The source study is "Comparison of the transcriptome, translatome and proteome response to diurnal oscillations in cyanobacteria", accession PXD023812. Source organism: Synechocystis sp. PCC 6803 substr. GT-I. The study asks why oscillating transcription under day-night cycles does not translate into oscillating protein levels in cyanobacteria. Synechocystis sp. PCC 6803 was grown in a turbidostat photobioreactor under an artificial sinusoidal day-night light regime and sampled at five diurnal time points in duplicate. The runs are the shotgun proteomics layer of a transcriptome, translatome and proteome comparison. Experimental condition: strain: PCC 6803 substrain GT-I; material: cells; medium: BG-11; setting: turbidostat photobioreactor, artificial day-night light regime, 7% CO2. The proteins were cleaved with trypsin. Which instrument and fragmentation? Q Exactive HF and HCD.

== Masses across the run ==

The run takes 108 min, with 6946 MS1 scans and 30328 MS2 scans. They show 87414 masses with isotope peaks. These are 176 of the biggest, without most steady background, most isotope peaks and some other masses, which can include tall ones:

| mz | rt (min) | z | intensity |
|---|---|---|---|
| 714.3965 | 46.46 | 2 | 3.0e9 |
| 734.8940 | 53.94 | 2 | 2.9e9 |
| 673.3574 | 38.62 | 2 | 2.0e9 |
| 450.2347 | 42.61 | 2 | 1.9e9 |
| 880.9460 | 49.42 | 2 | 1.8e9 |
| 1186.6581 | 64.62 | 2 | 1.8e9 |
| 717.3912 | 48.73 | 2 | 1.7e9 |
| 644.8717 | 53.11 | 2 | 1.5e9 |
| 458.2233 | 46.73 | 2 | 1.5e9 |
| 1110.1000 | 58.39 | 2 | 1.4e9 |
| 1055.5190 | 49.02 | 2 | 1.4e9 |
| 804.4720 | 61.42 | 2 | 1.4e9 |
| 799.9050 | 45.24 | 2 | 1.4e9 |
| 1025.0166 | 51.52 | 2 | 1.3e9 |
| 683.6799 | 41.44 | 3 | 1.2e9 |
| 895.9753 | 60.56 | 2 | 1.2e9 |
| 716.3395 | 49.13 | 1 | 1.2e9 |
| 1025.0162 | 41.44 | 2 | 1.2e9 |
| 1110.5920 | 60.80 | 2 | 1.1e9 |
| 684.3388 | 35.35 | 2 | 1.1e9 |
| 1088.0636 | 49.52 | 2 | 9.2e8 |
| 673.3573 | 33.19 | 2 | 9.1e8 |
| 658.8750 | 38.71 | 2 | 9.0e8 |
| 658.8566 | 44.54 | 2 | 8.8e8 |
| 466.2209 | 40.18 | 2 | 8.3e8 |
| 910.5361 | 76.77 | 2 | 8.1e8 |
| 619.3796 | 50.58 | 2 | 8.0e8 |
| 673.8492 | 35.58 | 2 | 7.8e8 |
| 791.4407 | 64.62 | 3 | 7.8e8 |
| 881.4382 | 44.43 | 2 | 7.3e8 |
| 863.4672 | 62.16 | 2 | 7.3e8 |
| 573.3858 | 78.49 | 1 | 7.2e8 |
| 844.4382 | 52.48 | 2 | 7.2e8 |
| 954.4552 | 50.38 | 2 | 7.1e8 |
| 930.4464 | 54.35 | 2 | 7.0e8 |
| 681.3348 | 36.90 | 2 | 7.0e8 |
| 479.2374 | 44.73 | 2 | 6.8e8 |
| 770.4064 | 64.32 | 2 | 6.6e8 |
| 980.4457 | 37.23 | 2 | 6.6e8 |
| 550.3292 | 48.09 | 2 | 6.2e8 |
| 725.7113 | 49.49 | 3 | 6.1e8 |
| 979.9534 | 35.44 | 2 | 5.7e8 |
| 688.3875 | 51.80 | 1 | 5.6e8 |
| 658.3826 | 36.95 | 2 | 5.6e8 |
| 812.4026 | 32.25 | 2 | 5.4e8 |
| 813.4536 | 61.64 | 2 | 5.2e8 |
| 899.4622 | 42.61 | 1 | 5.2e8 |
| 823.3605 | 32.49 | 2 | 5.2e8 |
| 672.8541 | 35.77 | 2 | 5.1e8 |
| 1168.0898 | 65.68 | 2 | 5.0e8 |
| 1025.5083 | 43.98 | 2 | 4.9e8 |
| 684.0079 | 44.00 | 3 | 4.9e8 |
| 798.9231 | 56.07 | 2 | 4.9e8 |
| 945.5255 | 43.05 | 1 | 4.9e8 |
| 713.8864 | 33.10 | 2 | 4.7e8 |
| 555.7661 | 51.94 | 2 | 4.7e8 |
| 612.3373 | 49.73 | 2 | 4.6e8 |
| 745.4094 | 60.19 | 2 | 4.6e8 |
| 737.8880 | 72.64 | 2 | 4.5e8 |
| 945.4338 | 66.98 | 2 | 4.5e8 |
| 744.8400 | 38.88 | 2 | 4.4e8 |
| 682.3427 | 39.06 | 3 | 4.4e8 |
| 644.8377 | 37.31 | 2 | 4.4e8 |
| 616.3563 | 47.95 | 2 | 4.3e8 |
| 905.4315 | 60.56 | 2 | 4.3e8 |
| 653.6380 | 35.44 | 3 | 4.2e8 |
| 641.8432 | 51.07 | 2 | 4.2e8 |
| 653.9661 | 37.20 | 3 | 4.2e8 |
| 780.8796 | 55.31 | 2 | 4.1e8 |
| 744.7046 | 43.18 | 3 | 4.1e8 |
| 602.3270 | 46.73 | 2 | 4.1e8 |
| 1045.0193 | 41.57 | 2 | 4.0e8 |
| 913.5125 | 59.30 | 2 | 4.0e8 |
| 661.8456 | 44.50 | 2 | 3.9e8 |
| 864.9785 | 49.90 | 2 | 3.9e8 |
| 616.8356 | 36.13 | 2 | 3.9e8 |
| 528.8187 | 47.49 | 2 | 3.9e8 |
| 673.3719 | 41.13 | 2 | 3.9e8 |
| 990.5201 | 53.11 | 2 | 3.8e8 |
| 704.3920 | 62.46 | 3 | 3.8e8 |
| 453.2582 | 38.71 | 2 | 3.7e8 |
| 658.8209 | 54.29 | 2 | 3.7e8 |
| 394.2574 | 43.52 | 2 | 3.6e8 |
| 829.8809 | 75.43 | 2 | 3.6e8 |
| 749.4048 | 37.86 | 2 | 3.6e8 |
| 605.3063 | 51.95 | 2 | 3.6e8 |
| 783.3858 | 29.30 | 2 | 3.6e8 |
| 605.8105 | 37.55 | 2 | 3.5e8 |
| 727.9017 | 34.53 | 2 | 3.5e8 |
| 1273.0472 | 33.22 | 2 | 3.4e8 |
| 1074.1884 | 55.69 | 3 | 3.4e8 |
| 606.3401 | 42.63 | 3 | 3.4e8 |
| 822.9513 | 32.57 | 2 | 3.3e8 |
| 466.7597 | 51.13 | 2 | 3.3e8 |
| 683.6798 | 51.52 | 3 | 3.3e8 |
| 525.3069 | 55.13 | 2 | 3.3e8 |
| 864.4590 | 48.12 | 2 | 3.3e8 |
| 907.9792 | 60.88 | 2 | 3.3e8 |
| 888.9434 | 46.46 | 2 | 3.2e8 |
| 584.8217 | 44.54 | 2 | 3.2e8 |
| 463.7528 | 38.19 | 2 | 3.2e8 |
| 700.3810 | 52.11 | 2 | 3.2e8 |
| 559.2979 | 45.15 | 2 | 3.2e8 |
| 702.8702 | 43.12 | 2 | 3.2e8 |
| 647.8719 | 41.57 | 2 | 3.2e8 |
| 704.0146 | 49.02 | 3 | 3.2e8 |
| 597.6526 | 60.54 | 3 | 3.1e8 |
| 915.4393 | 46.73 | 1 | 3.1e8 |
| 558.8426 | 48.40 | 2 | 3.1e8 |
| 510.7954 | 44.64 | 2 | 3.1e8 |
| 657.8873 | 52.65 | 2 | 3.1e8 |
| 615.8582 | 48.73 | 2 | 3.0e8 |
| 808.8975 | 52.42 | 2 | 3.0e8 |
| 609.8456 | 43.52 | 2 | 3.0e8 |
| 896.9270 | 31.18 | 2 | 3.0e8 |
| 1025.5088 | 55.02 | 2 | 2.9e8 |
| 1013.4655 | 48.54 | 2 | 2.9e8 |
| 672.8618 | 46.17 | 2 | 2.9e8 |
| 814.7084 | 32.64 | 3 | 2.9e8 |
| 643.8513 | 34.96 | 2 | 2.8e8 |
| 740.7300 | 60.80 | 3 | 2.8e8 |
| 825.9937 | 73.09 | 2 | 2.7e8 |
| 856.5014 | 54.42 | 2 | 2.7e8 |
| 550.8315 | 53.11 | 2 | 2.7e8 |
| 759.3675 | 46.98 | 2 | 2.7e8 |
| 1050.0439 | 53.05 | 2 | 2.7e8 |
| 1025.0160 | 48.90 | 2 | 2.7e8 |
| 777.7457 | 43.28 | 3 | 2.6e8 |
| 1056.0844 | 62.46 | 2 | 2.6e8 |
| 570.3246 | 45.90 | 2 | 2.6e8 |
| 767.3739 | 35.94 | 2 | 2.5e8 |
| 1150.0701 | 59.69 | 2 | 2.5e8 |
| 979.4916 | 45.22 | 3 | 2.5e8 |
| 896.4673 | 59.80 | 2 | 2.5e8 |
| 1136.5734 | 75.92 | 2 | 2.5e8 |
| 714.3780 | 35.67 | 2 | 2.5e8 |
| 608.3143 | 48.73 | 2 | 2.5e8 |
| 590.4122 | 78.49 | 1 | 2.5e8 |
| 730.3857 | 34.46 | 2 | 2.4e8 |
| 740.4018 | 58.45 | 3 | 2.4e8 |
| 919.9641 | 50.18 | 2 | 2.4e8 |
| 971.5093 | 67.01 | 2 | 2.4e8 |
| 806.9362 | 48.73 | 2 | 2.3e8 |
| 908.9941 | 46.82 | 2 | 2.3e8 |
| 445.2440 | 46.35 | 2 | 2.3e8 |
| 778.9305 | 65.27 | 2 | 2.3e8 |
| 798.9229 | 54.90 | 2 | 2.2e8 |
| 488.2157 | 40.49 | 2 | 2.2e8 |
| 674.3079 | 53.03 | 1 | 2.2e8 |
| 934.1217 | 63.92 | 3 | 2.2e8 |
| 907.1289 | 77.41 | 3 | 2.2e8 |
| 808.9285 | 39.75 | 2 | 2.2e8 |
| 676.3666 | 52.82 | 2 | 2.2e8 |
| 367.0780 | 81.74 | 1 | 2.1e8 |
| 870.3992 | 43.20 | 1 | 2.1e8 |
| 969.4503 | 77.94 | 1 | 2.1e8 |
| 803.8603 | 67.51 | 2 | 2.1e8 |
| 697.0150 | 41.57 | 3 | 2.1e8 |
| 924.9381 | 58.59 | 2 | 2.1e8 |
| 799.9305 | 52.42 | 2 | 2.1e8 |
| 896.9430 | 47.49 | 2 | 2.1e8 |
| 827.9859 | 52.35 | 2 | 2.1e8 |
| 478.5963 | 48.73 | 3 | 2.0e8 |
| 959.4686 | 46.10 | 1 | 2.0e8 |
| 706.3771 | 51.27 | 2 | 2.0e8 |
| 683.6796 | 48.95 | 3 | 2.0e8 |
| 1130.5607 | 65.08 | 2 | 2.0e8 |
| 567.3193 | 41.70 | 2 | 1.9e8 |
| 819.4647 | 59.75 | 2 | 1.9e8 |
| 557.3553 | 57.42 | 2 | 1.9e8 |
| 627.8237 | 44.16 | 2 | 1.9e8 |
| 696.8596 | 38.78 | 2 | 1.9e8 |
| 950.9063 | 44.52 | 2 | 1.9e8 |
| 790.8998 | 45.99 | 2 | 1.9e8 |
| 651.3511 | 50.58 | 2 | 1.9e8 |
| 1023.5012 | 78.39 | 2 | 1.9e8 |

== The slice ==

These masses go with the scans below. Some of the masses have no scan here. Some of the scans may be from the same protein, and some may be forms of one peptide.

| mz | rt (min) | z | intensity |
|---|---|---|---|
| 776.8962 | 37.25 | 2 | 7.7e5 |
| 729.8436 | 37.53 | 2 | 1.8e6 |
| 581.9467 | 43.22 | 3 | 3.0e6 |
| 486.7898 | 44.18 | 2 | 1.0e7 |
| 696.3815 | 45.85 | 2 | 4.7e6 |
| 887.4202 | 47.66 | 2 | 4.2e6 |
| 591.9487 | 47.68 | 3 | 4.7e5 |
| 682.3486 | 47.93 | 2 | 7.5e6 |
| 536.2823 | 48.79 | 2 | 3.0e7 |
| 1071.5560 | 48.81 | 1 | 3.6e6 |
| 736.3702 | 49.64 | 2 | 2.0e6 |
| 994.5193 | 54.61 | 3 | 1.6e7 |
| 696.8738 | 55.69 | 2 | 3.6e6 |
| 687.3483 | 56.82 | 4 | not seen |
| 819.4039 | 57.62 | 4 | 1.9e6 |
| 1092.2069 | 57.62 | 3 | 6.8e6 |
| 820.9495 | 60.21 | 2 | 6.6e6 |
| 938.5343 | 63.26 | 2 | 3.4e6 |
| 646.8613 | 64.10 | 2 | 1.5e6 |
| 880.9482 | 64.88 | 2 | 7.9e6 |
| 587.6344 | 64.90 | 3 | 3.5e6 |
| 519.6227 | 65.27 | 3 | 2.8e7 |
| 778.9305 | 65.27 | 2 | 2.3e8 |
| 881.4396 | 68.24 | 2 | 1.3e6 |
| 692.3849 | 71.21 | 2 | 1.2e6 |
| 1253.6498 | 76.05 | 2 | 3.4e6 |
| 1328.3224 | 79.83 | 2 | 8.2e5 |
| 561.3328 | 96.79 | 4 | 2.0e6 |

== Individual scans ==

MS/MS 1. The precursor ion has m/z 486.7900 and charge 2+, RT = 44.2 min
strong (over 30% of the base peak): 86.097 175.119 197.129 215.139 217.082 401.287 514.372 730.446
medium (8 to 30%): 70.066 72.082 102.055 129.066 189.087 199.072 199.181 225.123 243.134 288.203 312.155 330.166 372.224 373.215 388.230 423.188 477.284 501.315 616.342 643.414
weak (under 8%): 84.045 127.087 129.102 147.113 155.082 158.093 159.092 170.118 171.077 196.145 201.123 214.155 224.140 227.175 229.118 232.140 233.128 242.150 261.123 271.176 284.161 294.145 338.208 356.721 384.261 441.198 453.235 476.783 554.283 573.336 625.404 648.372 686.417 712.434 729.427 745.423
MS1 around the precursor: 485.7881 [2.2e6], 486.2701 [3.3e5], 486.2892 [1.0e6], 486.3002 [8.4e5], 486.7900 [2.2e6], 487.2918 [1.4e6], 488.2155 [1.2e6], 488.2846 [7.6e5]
Peak assignments:
84.045 E-H2O immonium
86.097 L/I immonium
102.055 a1
158.093 y1-NH3
175.119 y1
189.087 internal-SE-CO
199.072 internal-SE-H2O
199.181 internal-IL-CO
201.123 internal-IS
215.139 a2
217.082 internal-SE
225.123 b2-H2O
227.175 internal-IL
243.134 b2
271.176 y2-NH3
288.203 y2
312.155 b3-H2O
330.166 b3
356.721 y6-H2O^2
384.261 y3-NH3
401.287 y3
441.198 b4-H2O
514.372 y4
554.283 b5-H2O
625.404 y5-H2O
643.414 y5
712.434 y6-H2O
730.446 y6
Matches:
1) EISEILLR [99%]
Protein: ATP-dependent Clp protease regulatory subunit (clpC, Q55662)

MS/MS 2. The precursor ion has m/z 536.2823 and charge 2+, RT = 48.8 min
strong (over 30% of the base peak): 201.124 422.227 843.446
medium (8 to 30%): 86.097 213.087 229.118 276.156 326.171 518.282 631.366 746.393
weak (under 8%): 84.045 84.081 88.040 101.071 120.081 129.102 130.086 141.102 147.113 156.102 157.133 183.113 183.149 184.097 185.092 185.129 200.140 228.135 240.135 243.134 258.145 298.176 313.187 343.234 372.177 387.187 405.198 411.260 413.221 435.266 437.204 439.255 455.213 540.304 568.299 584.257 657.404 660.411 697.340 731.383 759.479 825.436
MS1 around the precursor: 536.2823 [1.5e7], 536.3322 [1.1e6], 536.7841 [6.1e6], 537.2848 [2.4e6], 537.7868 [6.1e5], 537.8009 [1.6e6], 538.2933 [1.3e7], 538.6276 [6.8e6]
Peak assignments:
84.045 E-H2O immonium
84.081 K-NH3 immonium
86.097 L/I immonium
88.040 a1
129.102 y1-H2O
130.086 y1-NH3
147.113 y1
185.092 internal-PD-CO
201.124 a2
213.087 internal-PD
229.118 b2
243.134 internal-LE
258.145 y2-H2O
276.156 y2
298.176 a3
326.171 b3
372.177 internal-LEE
387.187 y3-H2O
405.198 y3
413.221 y7-H2O^2
422.227 y7^2
439.255 internal-IPDI
518.282 y4
568.299 internal-PDILE
631.366 y5
697.340 internal-PDILEE
746.393 y6
825.436 y7-H2O
843.446 y7
Matches:
1) DIPDILEEK [99%]
Protein: ATP-dependent Clp protease regulatory subunit (clpC, Q55662)

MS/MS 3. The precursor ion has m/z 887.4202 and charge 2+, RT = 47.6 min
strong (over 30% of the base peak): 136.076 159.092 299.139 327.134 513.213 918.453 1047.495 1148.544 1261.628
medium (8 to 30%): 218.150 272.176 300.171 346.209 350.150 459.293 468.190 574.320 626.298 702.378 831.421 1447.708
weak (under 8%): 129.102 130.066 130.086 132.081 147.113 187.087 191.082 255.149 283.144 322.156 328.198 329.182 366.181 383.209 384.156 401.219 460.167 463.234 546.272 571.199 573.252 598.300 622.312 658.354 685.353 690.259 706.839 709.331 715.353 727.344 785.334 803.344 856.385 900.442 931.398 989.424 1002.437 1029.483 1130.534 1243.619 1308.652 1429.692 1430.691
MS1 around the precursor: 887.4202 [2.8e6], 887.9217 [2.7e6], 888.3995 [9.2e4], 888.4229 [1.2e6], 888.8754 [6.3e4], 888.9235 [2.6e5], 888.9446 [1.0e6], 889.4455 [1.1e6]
Peak assignments:
129.102 y1-H2O
130.086 y1-NH3
136.076 Y immonium
147.113 y1
159.092 W immonium
218.150 y2
272.176 internal-WL-CO
299.139 a2
300.171 internal-WL
322.156 internal-YW-CO
327.134 b2
328.198 y3-H2O
329.182 y3-NH3
346.209 y3
350.150 internal-YW
383.209 internal-WLT-H2O
401.219 internal-WLT
459.293 y4
460.167 internal-SEQD
463.234 internal-YWL
513.213 b3
574.320 y5
598.300 a4
622.312 y11-H2O^2
626.298 b4
685.353 y6-NH3
702.378 y6
709.331 b5-H2O
715.353 y12-H2O^2
727.344 b5
831.421 y7
856.385 b6
900.442 y8-H2O
918.453 y8
1029.483 y9-H2O
1047.495 y9
1130.534 y10-H2O
1148.544 y10
1243.619 y11-H2O
1261.628 y11
1429.692 y12-H2O
1430.691 y12-NH3
1447.708 y12
Matches:
1) YYWLTESEQDLQAK [99%]
Protein: Slr0907 protein (slr0907, Q55374)

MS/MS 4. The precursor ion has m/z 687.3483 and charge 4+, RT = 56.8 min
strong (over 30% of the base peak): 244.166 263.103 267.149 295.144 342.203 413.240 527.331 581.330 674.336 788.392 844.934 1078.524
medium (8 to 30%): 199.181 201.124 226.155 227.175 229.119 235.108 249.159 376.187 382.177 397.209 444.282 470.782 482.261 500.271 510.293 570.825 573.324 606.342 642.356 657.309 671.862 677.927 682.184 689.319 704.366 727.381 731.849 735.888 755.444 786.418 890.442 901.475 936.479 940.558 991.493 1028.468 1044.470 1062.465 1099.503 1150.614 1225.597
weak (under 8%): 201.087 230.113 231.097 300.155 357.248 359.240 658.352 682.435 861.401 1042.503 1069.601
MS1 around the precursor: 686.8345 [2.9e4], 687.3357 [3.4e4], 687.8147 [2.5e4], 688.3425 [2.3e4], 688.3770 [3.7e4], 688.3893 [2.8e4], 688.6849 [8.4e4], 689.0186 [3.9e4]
Peak assignments:
300.155 b3
413.240 b4
470.782 y9^2
527.331 y5
570.825 y11^2
606.342 y12^2
642.356 y6
657.309 b6
671.862 y13^2
727.381 y14-NH3^2
735.888 y14^2
755.444 y7
786.418 y15^2
861.401 b8
940.558 y9
1044.470 b10-H2O
1062.465 b10
1069.601 y10
Matches:
1) TPTLDEFGSNLTQMAAEGKLDPVVGR [99%]
Protein: ATP-dependent Clp protease regulatory subunit (clpC, Q55662)

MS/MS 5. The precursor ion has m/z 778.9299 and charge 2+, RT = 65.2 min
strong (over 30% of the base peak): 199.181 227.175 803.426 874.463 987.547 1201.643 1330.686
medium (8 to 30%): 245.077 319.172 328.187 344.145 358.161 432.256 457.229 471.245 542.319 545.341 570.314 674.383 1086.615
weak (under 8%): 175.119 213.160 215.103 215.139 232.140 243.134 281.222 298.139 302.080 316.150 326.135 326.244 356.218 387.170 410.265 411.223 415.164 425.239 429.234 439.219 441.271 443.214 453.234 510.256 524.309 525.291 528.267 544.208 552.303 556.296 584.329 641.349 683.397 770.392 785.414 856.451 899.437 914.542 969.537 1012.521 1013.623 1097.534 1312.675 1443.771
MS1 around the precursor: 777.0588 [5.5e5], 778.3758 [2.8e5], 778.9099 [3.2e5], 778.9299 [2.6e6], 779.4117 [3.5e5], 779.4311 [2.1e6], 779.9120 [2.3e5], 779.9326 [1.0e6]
Peak assignments:
175.119 y1
199.181 a2
213.160 internal-VL
215.103 internal-DV
215.139 internal-LE-CO
227.175 b2
232.140 y2
243.134 internal-LE
245.077 internal-ED
319.172 y3
326.135 internal-EDV-H2O
328.187 internal-DVL
344.145 internal-EDV
356.218 b3
358.161 internal-LED
432.256 y4
443.214 internal-LAEE
453.234 b4-H2O
457.229 internal-LEDV
471.245 b4
542.319 a5
545.341 y5
552.303 b5-H2O
570.314 b5
674.383 y6
683.397 b6
785.414 y7-H2O
803.426 y7
856.451 y8-H2O
874.463 y8
969.537 y9-H2O
987.547 y9
1012.521 b9
1086.615 y10
1201.643 y11
1312.675 y12-H2O
1330.686 y12
1443.771 y13
Matches:
1) LLEDVLAEEILSGR [99%]
Protein: ATP-dependent Clp protease regulatory subunit (clpC, Q55662)

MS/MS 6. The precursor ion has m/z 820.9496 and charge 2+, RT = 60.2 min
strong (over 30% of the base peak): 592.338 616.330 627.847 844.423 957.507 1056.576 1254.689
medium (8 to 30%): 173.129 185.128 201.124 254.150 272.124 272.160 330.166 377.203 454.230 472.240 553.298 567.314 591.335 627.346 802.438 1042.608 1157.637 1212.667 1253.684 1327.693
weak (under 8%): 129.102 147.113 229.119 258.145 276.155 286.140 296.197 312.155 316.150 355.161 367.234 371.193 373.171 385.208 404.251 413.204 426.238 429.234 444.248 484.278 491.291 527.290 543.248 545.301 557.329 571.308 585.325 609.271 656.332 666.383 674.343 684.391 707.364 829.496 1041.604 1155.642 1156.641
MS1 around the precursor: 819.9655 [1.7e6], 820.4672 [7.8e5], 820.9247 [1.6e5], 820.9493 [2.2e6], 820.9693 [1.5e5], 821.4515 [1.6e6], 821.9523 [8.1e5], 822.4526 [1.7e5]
Peak assignments:
129.102 y1-H2O
147.113 y1
173.129 a2
201.124 b2
258.145 internal-SVA
272.124 internal-DGV
286.140 internal-LDG
296.197 b3-H2O
316.150 internal-SLD
371.193 internal-DGVV
373.171 internal-SLDG
385.208 internal-LDGV
404.251 y4
429.234 b4
557.329 a6
567.314 b6-H2O
585.325 b6
616.330 y6
666.383 b7-H2O
684.391 b7
844.423 y8
957.507 y9
1056.576 y10
1155.642 y11
1156.641 y11 13C
1212.667 y12
1327.693 y13
Matches:
1) LSLDGVVLPMPDSVAK [99%]
Protein: Osmoprotective compounds uptake ATP-binding protein GgtA (ggtA, Q79EE4)

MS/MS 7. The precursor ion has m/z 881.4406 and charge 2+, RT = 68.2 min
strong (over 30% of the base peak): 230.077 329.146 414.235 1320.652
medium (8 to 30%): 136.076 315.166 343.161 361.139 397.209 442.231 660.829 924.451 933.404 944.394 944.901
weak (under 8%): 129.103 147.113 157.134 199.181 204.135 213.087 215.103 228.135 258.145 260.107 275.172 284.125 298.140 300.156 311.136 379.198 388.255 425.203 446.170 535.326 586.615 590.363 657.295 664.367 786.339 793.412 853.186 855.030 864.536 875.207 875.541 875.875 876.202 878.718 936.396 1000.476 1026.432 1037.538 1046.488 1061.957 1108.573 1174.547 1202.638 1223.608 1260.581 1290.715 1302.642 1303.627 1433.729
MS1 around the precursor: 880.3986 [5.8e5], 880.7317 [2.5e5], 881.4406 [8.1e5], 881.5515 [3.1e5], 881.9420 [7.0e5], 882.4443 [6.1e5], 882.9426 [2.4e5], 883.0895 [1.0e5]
Peak assignments:
129.103 y1-H2O
147.113 y1
213.087 internal-PD
215.103 b2
228.135 internal-NI
230.077 internal-N[Deamidated]N
258.145 y2-NH3
275.172 y2
284.125 internal-PDA
300.156 internal-DAL
311.136 b3-H2O
329.146 b3
343.161 internal-N[Deamidated]NI
388.255 y3
397.209 internal-IPDA
414.235 a4
425.203 b4-NH3
442.231 b4
535.326 y4
657.295 internal-PDALME
660.829 y11^2
664.367 y5
793.412 y6
924.451 y7
1037.538 y8
1108.573 y9
1223.608 y10
1302.642 y11-H2O
1303.627 y11-NH3
1320.652 y11
1433.729 y12
Matches:
1) VN[Deamidated]NIPDALMEEFLQK [98%]
Protein: Slr0907 protein (slr0907, Q55374)

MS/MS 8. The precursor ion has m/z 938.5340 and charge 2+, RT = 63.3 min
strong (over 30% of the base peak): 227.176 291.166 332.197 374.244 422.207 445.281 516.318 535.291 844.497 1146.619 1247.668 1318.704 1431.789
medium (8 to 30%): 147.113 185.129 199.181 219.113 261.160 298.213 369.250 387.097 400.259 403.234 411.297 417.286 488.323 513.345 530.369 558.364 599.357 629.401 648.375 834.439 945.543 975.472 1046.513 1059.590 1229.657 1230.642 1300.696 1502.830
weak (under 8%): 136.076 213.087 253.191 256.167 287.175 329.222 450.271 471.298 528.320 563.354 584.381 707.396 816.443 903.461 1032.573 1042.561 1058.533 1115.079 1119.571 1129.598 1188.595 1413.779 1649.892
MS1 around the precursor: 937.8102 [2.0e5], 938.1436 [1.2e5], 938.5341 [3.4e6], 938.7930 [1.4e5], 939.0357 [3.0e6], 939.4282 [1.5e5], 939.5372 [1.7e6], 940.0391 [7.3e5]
Peak assignments:
147.113 y1
185.129 internal-AL
199.181 a2
219.113 internal-FA
227.176 b2
256.167 internal-ALA
261.160 internal-LF
291.166 y3
332.197 internal-LFA
374.244 b3
403.234 internal-FALA
417.286 a4
422.207 y4
445.281 b4
530.369 a5
535.291 y5
558.364 b5
629.401 b6
648.375 y6
707.396 y14-H2O^2
816.443 y16-H2O^2
844.497 y8
945.543 y9
1032.573 b10
1042.561 y10-NH3
1059.590 y10
1129.598 y11-NH3
1146.619 y11
1229.657 y12-H2O
1230.642 y12-NH3
1247.668 y12
1300.696 y13-H2O
1318.704 y13
1413.779 y14-H2O
1431.789 y14
1502.830 y15
1649.892 y16
Matches:
1) ILFALATSNTPVILMGSK [99%]
Protein: Slr0907 protein (slr0907, Q55374)

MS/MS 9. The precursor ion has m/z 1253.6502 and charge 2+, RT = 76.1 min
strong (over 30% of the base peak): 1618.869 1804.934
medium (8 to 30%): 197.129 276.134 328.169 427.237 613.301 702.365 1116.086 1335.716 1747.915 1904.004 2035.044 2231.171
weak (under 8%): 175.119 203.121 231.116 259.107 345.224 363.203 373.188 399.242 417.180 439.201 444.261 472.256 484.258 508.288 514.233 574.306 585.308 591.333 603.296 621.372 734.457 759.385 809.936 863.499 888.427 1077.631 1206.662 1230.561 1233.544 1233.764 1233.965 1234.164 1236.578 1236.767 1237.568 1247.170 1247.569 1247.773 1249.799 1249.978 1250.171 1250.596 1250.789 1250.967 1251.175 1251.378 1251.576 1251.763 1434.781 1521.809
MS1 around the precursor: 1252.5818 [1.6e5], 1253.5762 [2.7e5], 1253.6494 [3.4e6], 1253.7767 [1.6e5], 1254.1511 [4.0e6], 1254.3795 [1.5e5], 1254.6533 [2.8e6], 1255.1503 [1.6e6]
Peak assignments:
175.119 y1
197.129 internal-PV
203.121 internal-VM-CO
231.116 internal-VM
259.107 b2-NH3
276.134 b2
328.169 internal-PVM
345.224 y3
373.188 b3
417.180 internal-MVGE
427.237 internal-PVMV
444.261 a4
472.256 b4
484.258 internal-PVMVG
508.288 y4
603.296 b5
613.301 internal-PVMVGE
621.372 y5
702.365 b6
734.457 y6
759.385 b7
809.936 y14^2
863.499 y7
888.427 b8
1077.631 y9
1116.086 y20^2
1335.716 y11
1434.781 y12
1521.809 y13
1618.869 y14
1747.915 y15
1804.934 y16
1904.004 y17
2035.044 y18
2231.171 y20
Matches:
1) FQPVMVGEPSVEETIEILYGLR [99%]
Protein: ATP-dependent Clp protease regulatory subunit (clpC, Q55662)

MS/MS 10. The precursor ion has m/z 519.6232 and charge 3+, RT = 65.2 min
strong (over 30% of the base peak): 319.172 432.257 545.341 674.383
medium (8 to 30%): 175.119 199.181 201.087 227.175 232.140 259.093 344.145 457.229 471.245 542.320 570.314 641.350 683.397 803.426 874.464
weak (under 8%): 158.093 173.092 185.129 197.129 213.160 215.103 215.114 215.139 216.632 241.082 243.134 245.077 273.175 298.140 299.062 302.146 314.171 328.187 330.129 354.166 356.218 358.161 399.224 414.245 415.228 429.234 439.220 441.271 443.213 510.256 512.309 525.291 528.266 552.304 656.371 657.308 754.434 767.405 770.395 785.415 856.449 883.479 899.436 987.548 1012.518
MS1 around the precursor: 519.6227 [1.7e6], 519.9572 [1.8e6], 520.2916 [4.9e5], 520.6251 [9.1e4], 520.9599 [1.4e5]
Same neutral mass as scan 5, at another charge and at about the same time. Shared peaks include scan 5's y2, y3, y4, y5, y6, y7, y8 and y9.
Peak assignments:
158.093 y1-NH3
173.092 internal-AE-CO
175.119 y1
185.129 internal-LA
199.181 a2
201.087 internal-AE
213.160 internal-VL
215.103 internal-DV
215.114 y2-NH3
215.139 internal-LE-CO
216.632 y4^2
227.175 b2
232.140 y2
241.082 internal-EE-H2O
243.134 internal-LE
245.077 internal-ED
259.093 internal-EE
273.175 y5^2
302.146 y3-NH3
314.171 internal-LAE
319.172 y3
328.187 internal-DVL
330.129 internal-AEE
344.145 internal-EDV
356.218 b3
358.161 internal-LED
399.224 internal-DVLA
414.245 y4-H2O
415.228 y4-NH3
432.257 y4
443.213 internal-LAEE
457.229 internal-LEDV
471.245 b4
542.320 a5
545.341 y5
552.304 b5-H2O
570.314 b5
656.371 y6-H2O
674.383 y6
683.397 b6
754.434 b7
785.415 y7-H2O
803.426 y7
856.449 y8-H2O
874.464 y8
883.479 b8
987.548 y9
1012.518 b9
Matches:
1) LLEDVLAEEILSGR [99%]
Protein: ATP-dependent Clp protease regulatory subunit (clpC, Q55662)

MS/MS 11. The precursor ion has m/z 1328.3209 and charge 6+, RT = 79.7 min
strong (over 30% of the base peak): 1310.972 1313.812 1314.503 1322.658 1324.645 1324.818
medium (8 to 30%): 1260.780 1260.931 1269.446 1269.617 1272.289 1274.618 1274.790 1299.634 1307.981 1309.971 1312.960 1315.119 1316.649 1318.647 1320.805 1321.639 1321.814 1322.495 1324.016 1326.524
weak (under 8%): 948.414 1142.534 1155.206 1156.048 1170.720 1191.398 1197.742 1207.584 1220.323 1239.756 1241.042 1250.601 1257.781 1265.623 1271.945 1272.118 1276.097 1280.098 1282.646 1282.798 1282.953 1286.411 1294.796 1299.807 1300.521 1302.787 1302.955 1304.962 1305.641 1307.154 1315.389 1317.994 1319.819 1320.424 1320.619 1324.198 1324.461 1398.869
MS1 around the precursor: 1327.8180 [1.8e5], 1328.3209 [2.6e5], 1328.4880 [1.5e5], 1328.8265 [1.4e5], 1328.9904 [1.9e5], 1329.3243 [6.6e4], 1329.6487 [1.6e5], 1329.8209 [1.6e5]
Peak assignments: none
Matches: unassigned

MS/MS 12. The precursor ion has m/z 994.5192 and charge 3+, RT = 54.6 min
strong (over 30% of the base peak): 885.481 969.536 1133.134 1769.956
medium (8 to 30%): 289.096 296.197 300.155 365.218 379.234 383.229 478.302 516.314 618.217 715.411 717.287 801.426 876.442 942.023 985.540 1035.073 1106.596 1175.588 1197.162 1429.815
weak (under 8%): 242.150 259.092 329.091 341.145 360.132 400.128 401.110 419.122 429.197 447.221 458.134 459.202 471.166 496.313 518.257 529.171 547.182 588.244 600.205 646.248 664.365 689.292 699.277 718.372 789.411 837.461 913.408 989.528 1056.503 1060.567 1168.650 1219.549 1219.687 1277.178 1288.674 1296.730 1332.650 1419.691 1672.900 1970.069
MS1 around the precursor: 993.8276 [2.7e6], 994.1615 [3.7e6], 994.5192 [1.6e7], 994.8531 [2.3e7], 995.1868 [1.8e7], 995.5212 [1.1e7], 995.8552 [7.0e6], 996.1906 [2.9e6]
Peak assignments:
242.150 internal-QI
259.092 internal-EE
289.096 internal-C[Carbamidomethyl]GA
296.197 internal-PVV
300.155 b3
341.145 internal-PGGE
383.229 internal-PVVS
401.110 internal-EEC[Carbamidomethyl]-H2O
419.122 internal-EEC[Carbamidomethyl]
429.197 b4
496.313 internal-PVVSI
516.314 y4
646.248 b6
689.292 a7
699.277 b7-H2O
715.411 y12^2
717.287 b7
885.481 y16^2
913.408 b9
942.023 y17^2
969.536 y8
985.540 y18^2
1035.073 y19^2
1106.596 y9
1133.134 y21^2
1168.650 y22^2
1197.162 y23^2
1219.687 y10
1277.178 y24^2
1429.815 y12
1672.900 y15
1769.956 y16
1970.069 y18
Matches:
1) AVEEC[Carbamidomethyl]GAPVVSIPGGEPLLHPQIDEIVR [99%]
Protein: Slr1507 protein (slr1507, P73947)

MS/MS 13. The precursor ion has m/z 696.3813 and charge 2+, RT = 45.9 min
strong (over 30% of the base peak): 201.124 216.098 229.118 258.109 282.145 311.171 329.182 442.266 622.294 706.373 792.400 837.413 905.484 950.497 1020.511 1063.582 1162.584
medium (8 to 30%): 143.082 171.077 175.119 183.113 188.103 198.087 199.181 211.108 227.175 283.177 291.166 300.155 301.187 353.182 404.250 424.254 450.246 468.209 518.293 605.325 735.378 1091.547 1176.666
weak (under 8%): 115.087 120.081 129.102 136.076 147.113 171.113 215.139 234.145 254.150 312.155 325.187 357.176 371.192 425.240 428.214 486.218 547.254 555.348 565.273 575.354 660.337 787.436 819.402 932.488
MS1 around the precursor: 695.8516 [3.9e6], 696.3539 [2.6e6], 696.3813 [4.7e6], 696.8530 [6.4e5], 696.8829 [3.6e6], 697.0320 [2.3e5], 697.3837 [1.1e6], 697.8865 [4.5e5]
Peak assignments:
129.102 y1-H2O
147.113 y1
171.113 internal-IG
188.103 a2
198.087 b2-H2O
199.181 internal-LL-CO
215.139 internal-TL
216.098 b2
227.175 internal-LL
234.145 y2
291.166 y3
301.187 a3
311.171 b3-H2O
312.155 b3-NH3
329.182 b3
404.250 y4
424.254 b4-H2O
425.240 b4-NH3
442.266 b4
518.293 y5
555.348 b5
605.325 y6
706.373 y7
787.436 b7
819.402 y8-H2O
837.413 y8
932.488 y9-H2O
950.497 y9
1063.582 y10
1176.666 y11
Matches:
1) NTLLIMTSNIGSK [99%]
Protein: ATP-dependent Clp protease regulatory subunit (clpC, Q55662)
Probable second peptide in the scan: EVAADLGIGDQFR/2 at m/z 695.85, with y1 175.119, b2 229.118, b3 300.155, b4 371.192, y3 450.246, b5 486.218, y4 565.273, y5 622.294, y6 735.378, y7 792.400, y8 905.484, y9 1020.511, y10 1091.547, y11 1162.584

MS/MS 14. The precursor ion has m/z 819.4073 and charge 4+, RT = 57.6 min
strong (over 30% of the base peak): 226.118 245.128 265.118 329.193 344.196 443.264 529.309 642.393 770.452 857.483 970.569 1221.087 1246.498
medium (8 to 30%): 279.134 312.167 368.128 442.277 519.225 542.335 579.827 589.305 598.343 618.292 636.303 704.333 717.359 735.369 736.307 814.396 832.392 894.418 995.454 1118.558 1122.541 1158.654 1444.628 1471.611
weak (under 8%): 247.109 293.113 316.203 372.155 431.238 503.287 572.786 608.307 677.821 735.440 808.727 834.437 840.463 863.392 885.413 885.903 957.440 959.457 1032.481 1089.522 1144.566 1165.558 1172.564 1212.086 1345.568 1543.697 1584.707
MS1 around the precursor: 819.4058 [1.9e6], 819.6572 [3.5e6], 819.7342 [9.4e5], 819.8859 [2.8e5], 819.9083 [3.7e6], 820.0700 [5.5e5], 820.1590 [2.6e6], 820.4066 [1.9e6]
Peak assignments:
226.118 internal-QP
245.128 internal-PF
265.118 a2
293.113 b2
312.167 y3-NH3
329.193 y3
344.196 internal-PFV
372.155 b3-H2O
442.277 y4
443.264 internal-PFVV
519.225 b4-H2O
529.309 y5
542.335 internal-PFVVV
598.343 y11^2
608.307 a5
618.292 b5-H2O
636.303 b5
642.393 y6
717.359 b6-H2O
735.369 b6
770.452 y7
814.396 y22^3
834.437 b7
840.463 y8-NH3
857.483 y8
970.569 y9
1172.564 y21^2
1212.086 y22-H2O^2
1221.087 y22^2
Matches:
1) EYPFVVVPTGTMDERDDQPQLSQLSLPGR [90%]
Protein: Slr0907 protein (slr0907, Q55374)

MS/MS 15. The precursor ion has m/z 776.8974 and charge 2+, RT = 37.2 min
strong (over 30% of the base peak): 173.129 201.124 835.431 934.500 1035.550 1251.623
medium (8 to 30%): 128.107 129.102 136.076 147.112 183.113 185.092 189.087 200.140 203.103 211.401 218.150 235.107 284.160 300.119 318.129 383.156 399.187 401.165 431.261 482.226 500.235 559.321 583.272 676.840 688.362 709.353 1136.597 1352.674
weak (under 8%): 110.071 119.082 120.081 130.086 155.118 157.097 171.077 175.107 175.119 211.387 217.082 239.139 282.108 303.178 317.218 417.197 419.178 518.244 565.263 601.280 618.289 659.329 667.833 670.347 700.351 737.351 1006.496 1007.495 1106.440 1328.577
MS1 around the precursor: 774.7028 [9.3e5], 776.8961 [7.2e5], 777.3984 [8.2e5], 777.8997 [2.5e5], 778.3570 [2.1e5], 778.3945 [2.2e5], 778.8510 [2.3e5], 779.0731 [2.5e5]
Peak assignments:
120.081 F immonium
129.102 y1-H2O
130.086 y1-NH3
147.112 y1
173.129 a2
175.107 internal-TT-CO
183.113 b2-H2O
185.092 internal-TT-H2O
189.087 internal-TN[Deamidated]-CO
200.140 y2-H2O
201.124 b2
203.103 internal-TT
217.082 internal-TN[Deamidated]
218.150 y2
284.160 b3-H2O
300.119 internal-TTN[Deamidated]-H2O
317.218 y3
318.129 internal-TTN[Deamidated]
399.187 b4-H2O
417.197 b4
419.178 internal-TTN[Deamidated]T
431.261 y4
500.235 b5-H2O
518.244 b5
559.321 y6
601.280 b6-H2O
667.833 y13-H2O^2
670.347 y7-H2O
676.840 y13^2
688.362 y7
700.351 b7-H2O
835.431 y8
934.500 y9
1035.550 y10
1136.597 y11
1251.623 y12
1352.674 y13
Matches:
1) VTTN[Deamidated]TTVFEGANVAK [99%]
Protein: Slr1507 protein (slr1507, P73947)

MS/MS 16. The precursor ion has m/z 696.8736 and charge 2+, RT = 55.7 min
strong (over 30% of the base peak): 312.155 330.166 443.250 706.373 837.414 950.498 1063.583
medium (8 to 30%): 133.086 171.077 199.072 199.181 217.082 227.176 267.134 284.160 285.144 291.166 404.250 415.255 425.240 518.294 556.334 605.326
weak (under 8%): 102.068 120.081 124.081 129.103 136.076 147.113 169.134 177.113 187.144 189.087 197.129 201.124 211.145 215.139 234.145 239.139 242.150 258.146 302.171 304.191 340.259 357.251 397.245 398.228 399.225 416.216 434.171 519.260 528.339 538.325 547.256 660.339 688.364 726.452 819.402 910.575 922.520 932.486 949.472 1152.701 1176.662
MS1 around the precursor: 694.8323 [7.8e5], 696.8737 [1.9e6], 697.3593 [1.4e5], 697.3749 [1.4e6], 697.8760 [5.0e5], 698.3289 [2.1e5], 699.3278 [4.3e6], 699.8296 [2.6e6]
Against scan 13, this peptide measures about 0.98 Da heavier. Shared peaks include scan 13's y4, y5, y6, y7, y8, y9, y10 and y11. Moved by the same mass: scan 13's b2 to 217.082, b3 to 330.166, b4 to 443.250, b5 to 556.334.
Peak assignments:
129.103 y1-H2O
147.113 y1
187.144 internal-TL-CO
189.087 a2
197.129 internal-TL-H2O
199.072 b2-H2O
199.181 internal-LL-CO
215.139 internal-TL
217.082 b2
227.176 internal-LL
234.145 y2
258.146 internal-IGS
291.166 y3
302.171 a3
312.155 b3-H2O
330.166 b3
340.259 internal-LLI
404.250 y4
415.255 a4
416.216 internal-TSNI
425.240 b4-H2O
434.171 internal-MTSN
443.250 b4
518.294 y5
528.339 a5
538.325 b5-H2O
556.334 b5
605.326 y6
688.364 p-NH3^2
706.373 y7
819.402 y8-H2O
837.414 y8
932.486 y9-H2O
950.498 y9
1063.583 y10
1176.662 y11
Matches:
1) N[Deamidated]TLLIMTSNIGSK [99%]
Protein: ATP-dependent Clp protease regulatory subunit (clpC, Q55662)

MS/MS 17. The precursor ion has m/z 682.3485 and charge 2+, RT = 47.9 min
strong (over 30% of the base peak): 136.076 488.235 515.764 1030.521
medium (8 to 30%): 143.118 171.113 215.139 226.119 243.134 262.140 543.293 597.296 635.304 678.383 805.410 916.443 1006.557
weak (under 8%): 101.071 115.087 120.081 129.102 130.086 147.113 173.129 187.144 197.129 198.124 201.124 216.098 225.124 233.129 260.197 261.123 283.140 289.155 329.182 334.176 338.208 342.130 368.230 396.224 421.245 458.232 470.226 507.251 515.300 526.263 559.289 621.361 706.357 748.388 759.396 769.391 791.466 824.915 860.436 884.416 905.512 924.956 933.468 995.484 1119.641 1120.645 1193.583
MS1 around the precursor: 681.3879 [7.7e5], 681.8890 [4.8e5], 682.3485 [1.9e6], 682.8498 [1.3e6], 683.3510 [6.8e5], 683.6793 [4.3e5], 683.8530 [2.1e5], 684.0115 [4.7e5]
Peak assignments:
101.071 Q immonium
120.081 F immonium
129.102 y1-H2O
130.086 y1-NH3
136.076 Y immonium
143.118 a2
147.113 y1
171.113 b2
198.124 internal-PQ-CO
226.119 internal-PQ
233.129 internal-YP-CO
261.123 internal-YP
262.140 y2
283.140 internal-PQG
334.176 b3
342.130 internal-PED
396.224 internal-PQGL
458.232 y8-H2O^2
470.226 y4-H2O
488.235 y4
507.251 y9-NH3^2
515.764 y9^2
543.293 internal-PQGLF
559.289 b5
597.296 y10^2
635.304 y5
748.388 y6
805.410 y7
916.443 y8-NH3
933.468 y8
1030.521 y9
1193.583 y10
Matches:
1) GIYPQGLFPEDK [99%]
Protein: Slr0907 protein (slr0907, Q55374)

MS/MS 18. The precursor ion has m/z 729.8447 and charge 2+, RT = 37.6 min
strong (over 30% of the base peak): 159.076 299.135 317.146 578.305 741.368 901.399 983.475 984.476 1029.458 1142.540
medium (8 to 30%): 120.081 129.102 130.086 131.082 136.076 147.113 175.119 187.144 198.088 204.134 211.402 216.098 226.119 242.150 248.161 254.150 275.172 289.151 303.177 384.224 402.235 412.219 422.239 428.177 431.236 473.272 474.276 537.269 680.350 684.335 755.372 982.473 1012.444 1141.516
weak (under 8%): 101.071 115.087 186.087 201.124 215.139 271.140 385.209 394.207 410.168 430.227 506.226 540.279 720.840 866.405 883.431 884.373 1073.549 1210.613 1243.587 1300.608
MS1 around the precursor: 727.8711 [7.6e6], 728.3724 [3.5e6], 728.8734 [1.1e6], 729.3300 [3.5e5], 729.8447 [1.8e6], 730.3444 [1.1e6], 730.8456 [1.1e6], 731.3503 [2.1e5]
Peak assignments:
101.071 Q immonium
120.081 F immonium
131.082 a2
136.076 Y immonium
159.076 b2
175.119 y1
187.144 internal-TL-CO
198.088 b3-H2O
215.139 internal-TL
216.098 b3
242.150 internal-LQ
289.151 a4
299.135 b4-H2O
303.177 y2
317.146 b4
402.235 a5
412.219 b5-H2O
430.227 b5
431.236 y3
540.279 b6-H2O
578.305 y4
720.840 p-H2O^2
741.368 y5
884.373 y6-NH3
901.399 y6
1029.458 y7
1142.540 y8
1243.587 y9
1300.608 y10
Matches:
1) TGGTLQC[Carbamidomethyl]YFQQR [99%]
Protein: Slr0351 protein (slr0351, Q57456)

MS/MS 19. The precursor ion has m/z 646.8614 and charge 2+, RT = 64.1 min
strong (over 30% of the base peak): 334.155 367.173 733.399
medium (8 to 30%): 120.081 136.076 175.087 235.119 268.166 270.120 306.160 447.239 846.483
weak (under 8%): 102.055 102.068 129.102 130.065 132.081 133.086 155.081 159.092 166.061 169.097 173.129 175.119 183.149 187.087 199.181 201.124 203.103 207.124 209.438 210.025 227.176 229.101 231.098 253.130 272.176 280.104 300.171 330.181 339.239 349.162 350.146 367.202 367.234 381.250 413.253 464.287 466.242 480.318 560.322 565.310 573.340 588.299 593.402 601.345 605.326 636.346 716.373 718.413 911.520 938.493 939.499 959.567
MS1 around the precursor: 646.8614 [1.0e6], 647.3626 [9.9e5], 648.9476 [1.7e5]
Peak assignments:
120.081 F immonium
159.092 W immonium
169.097 internal-PA
199.181 internal-IL-CO
207.124 internal-PH-CO
227.176 internal-IL
235.119 internal-PH
268.166 internal-PAV
270.120 y2
272.176 internal-WI-CO
300.171 internal-WI
306.160 a2
334.155 b2
349.162 y3-H2O
350.146 y3-NH3
367.173 y3
367.202 y7^2
367.234 internal-PAVV
381.250 internal-LPAV
413.253 internal-WIL
447.239 b3
464.287 internal-PAVVP
466.242 y4
560.322 b4
565.310 y5
601.345 internal-PAVVPH
636.346 y6
716.373 y7-NH3
733.399 y7
846.483 y8
959.567 y9
Matches:
1) FWILPAVVPHN [99%]
Protein: Slr0907 protein (slr0907, Q55374)

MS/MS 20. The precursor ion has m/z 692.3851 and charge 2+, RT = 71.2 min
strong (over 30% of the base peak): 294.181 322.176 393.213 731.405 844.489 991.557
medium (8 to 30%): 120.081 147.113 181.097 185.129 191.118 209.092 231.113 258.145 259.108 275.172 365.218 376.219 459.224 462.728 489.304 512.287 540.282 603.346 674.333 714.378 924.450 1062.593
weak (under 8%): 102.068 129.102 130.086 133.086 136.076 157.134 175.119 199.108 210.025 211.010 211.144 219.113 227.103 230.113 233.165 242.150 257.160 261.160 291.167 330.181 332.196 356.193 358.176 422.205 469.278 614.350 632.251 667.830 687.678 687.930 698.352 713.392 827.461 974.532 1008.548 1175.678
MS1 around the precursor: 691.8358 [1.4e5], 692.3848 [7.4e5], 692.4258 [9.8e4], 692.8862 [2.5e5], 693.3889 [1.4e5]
Peak assignments:
120.081 F immonium
129.102 y1-H2O
130.086 y1-NH3
147.113 y1
157.134 internal-IA-CO
181.097 a2
185.129 internal-IA
191.118 internal-AF-CO
209.092 b2
211.144 internal-PI
219.113 internal-AF
230.113 internal-TQ
233.165 internal-FL-CO
242.150 internal-LQ
257.160 y2-H2O
258.145 y2-NH3
261.160 internal-FL
275.172 y2
294.181 a3
322.176 b3
332.196 internal-IAF
356.193 internal-LQN
365.218 a4
376.219 y3
393.213 b4
469.278 internal-LQNL
489.304 y4
512.287 a5
540.282 b5
603.346 y5
713.392 y6-H2O
714.378 y6-NH3
731.405 y6
827.461 y7-NH3
844.489 y7
974.532 y8-NH3
991.557 y8
1008.548 b9
1062.593 y9
1175.678 y10
Matches:
1) [Gln->pyro-Glu]-QPIAFLQNLTQK [99%]
Protein: Sll1233 protein (sll1233, P74011)

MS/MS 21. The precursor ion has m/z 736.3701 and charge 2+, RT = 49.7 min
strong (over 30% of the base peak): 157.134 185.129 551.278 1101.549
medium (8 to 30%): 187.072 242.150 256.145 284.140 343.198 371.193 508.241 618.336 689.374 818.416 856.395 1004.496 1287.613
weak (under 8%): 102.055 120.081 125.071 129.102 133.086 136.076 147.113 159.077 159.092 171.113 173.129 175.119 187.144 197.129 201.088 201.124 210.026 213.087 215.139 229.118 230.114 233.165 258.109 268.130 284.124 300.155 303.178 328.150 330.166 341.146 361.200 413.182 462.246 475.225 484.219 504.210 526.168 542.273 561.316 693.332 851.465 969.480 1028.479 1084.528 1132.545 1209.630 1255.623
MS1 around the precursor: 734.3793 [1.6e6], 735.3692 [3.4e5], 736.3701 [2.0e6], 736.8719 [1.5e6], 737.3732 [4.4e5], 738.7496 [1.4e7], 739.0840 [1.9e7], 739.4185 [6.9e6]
Peak assignments:
102.055 E immonium
157.134 a2
159.077 internal-GE-CO
159.092 W immonium
171.113 internal-IG
173.129 internal-VT-CO
175.119 y1
185.129 b2
187.072 internal-GE
201.088 internal-EA
201.124 internal-VT
242.150 b3
256.145 internal-PW-CO
258.109 internal-EAG
284.124 internal-GEP
284.140 internal-PW
300.155 internal-IGE
343.198 a4
361.200 y2
371.193 b4
413.182 internal-EPW
462.246 y3
484.219 internal-PWEA
542.273 y9-H2O^2
551.278 y9^2
561.316 y4
618.336 y5
689.374 y6
818.416 y7
1004.496 y8
1084.528 y9-NH3
1101.549 y9
1287.613 y11
Matches:
1) AIGEPWEAGVTWR [99%]
Protein: Sll1233 protein (sll1233, P74011)

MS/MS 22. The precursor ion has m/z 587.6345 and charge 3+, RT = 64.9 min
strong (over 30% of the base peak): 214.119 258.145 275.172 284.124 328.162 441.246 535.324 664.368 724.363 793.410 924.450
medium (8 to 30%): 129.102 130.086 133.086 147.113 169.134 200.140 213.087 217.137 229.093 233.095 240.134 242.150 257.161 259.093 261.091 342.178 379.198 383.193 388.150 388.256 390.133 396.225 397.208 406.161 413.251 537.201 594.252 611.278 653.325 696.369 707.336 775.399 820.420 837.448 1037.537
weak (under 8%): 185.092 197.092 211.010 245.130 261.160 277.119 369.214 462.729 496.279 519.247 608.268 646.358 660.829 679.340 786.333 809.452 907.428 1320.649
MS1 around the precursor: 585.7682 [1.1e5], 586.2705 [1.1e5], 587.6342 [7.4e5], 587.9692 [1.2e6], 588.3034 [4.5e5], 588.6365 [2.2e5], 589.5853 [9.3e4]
Compared with scan 7, this peptide measures about 0.98 Da lighter. Recurring here: scan 7's y3, y4, y5, y6, y7, y8, y11 and y11^2. Shifted by that mass: that scan's b2 to 214.119, b3 to 328.162, b4 to 441.246.
Peak assignments:
129.102 y1-H2O
130.086 y1-NH3
147.113 y1
185.092 internal-PD-CO
197.092 b2-NH3
213.087 internal-PD
214.119 b2
217.137 internal-LM-CO
229.093 internal-NN
233.095 internal-ME-CO
242.150 internal-LQ
245.130 internal-LM
257.161 y2-H2O
258.145 y2-NH3
259.093 internal-EE
261.091 internal-ME
261.160 internal-FL
275.172 y2
277.119 internal-EF
284.124 internal-PDA
328.162 b3
342.178 internal-NNI
388.150 internal-EEF-H2O
388.256 y3
390.133 internal-MEE
397.208 y6^2
406.161 internal-EEF
413.251 a4
441.246 b4
462.729 y7^2
519.247 internal-EEFL
535.324 y4
537.201 internal-MEEF
646.358 y5-H2O
653.325 b6
660.829 y11^2
664.368 y5
696.369 a7
707.336 b7-NH3
724.363 b7
775.399 y6-H2O
793.410 y6
809.452 a8
820.420 b8-NH3
837.448 b8
907.428 y7-NH3
924.450 y7
1037.537 y8
1320.649 y11
Matches:
1) VNNIPDALMEEFLQK [99%]
Protein: Slr0907 protein (slr0907, Q55374)

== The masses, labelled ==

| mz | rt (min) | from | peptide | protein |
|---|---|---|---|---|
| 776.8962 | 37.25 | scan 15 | VTTN[Deamidated]TTVFEGANVAK | Slr1507 protein (P73947) |
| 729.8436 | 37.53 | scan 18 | TGGTLQC[Carbamidomethyl]YFQQR | Slr0351 protein (Q57456) |
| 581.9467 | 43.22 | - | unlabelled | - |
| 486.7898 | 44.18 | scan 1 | EISEILLR | clpC |
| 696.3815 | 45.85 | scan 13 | NTLLIMTSNIGSK | clpC |
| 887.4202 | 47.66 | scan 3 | YYWLTESEQDLQAK | Slr0907 protein (Q55374) |
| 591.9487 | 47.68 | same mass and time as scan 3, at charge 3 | YYWLTESEQDLQAK | Slr0907 protein (Q55374) |
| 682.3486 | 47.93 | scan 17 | GIYPQGLFPEDK | Slr0907 protein (Q55374) |
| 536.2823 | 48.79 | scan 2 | DIPDILEEK | clpC |
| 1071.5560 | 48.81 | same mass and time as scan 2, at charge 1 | DIPDILEEK | clpC |
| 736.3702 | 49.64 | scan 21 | AIGEPWEAGVTWR | Sll1233 protein (P74011) |
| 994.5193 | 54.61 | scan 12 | AVEEC[Carbamidomethyl]GAPVVSIPGGEPLLHPQIDEIVR | Slr1507 protein (P73947) |
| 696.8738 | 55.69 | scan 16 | N[Deamidated]TLLIMTSNIGSK | clpC |
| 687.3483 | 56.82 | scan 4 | TPTLDEFGSNLTQMAAEGKLDPVVGR | clpC |
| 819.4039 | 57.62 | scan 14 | EYPFVVVPTGTMDERDDQPQLSQLSLPGR | Slr0907 protein (Q55374) |
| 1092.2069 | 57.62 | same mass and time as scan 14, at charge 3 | EYPFVVVPTGTMDERDDQPQLSQLSLPGR | Slr0907 protein (Q55374) |
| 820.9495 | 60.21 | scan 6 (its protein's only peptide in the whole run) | LSLDGVVLPMPDSVAK | ggtA (rests on one peptide) |
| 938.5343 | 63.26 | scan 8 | ILFALATSNTPVILMGSK | Slr0907 protein (Q55374) |
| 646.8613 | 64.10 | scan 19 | FWILPAVVPHN | Slr0907 protein (Q55374) |
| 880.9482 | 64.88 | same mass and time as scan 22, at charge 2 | VNNIPDALMEEFLQK | Slr0907 protein (Q55374) |
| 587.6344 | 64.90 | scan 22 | VNNIPDALMEEFLQK | Slr0907 protein (Q55374) |
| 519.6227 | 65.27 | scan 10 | LLEDVLAEEILSGR | clpC |
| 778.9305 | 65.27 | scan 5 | LLEDVLAEEILSGR | clpC |
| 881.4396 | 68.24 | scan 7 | VN[Deamidated]NIPDALMEEFLQK | Slr0907 protein (Q55374) |
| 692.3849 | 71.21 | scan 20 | [Gln->pyro-Glu]-QPIAFLQNLTQK | Sll1233 protein (P74011) |
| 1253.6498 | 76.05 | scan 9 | FQPVMVGEPSVEETIEILYGLR | clpC |
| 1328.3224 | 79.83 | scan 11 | unlabelled | - |
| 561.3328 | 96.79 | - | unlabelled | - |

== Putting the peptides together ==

- Scans 1, 2, 4, 5, 9, 10, 13 and 16: 6 peptides of ATP-dependent Clp protease regulatory subunit (clpC, Q55662). These scans cover residues 160-185, 229-237, 334-355, 651-663, 724-731 and 775-788 of its 821 residues.
- Scans 3, 7, 8, 14, 17, 19 and 22: 6 peptides of Slr0907 protein (slr0907, Q55374). These scans cover residues 515-529, 552-562, 615-640 and 647-693 of its 1014 residues.
- Scans 12 and 15: 2 peptides of Slr1507 protein (slr1507, P73947). These scans cover residues 89-116 and 187-201 of its 360 residues.
- Scans 20 and 21: 2 peptides of Sll1233 protein (sll1233, P74011). These scans cover residues 142-153 and 164-176 of its 294 residues.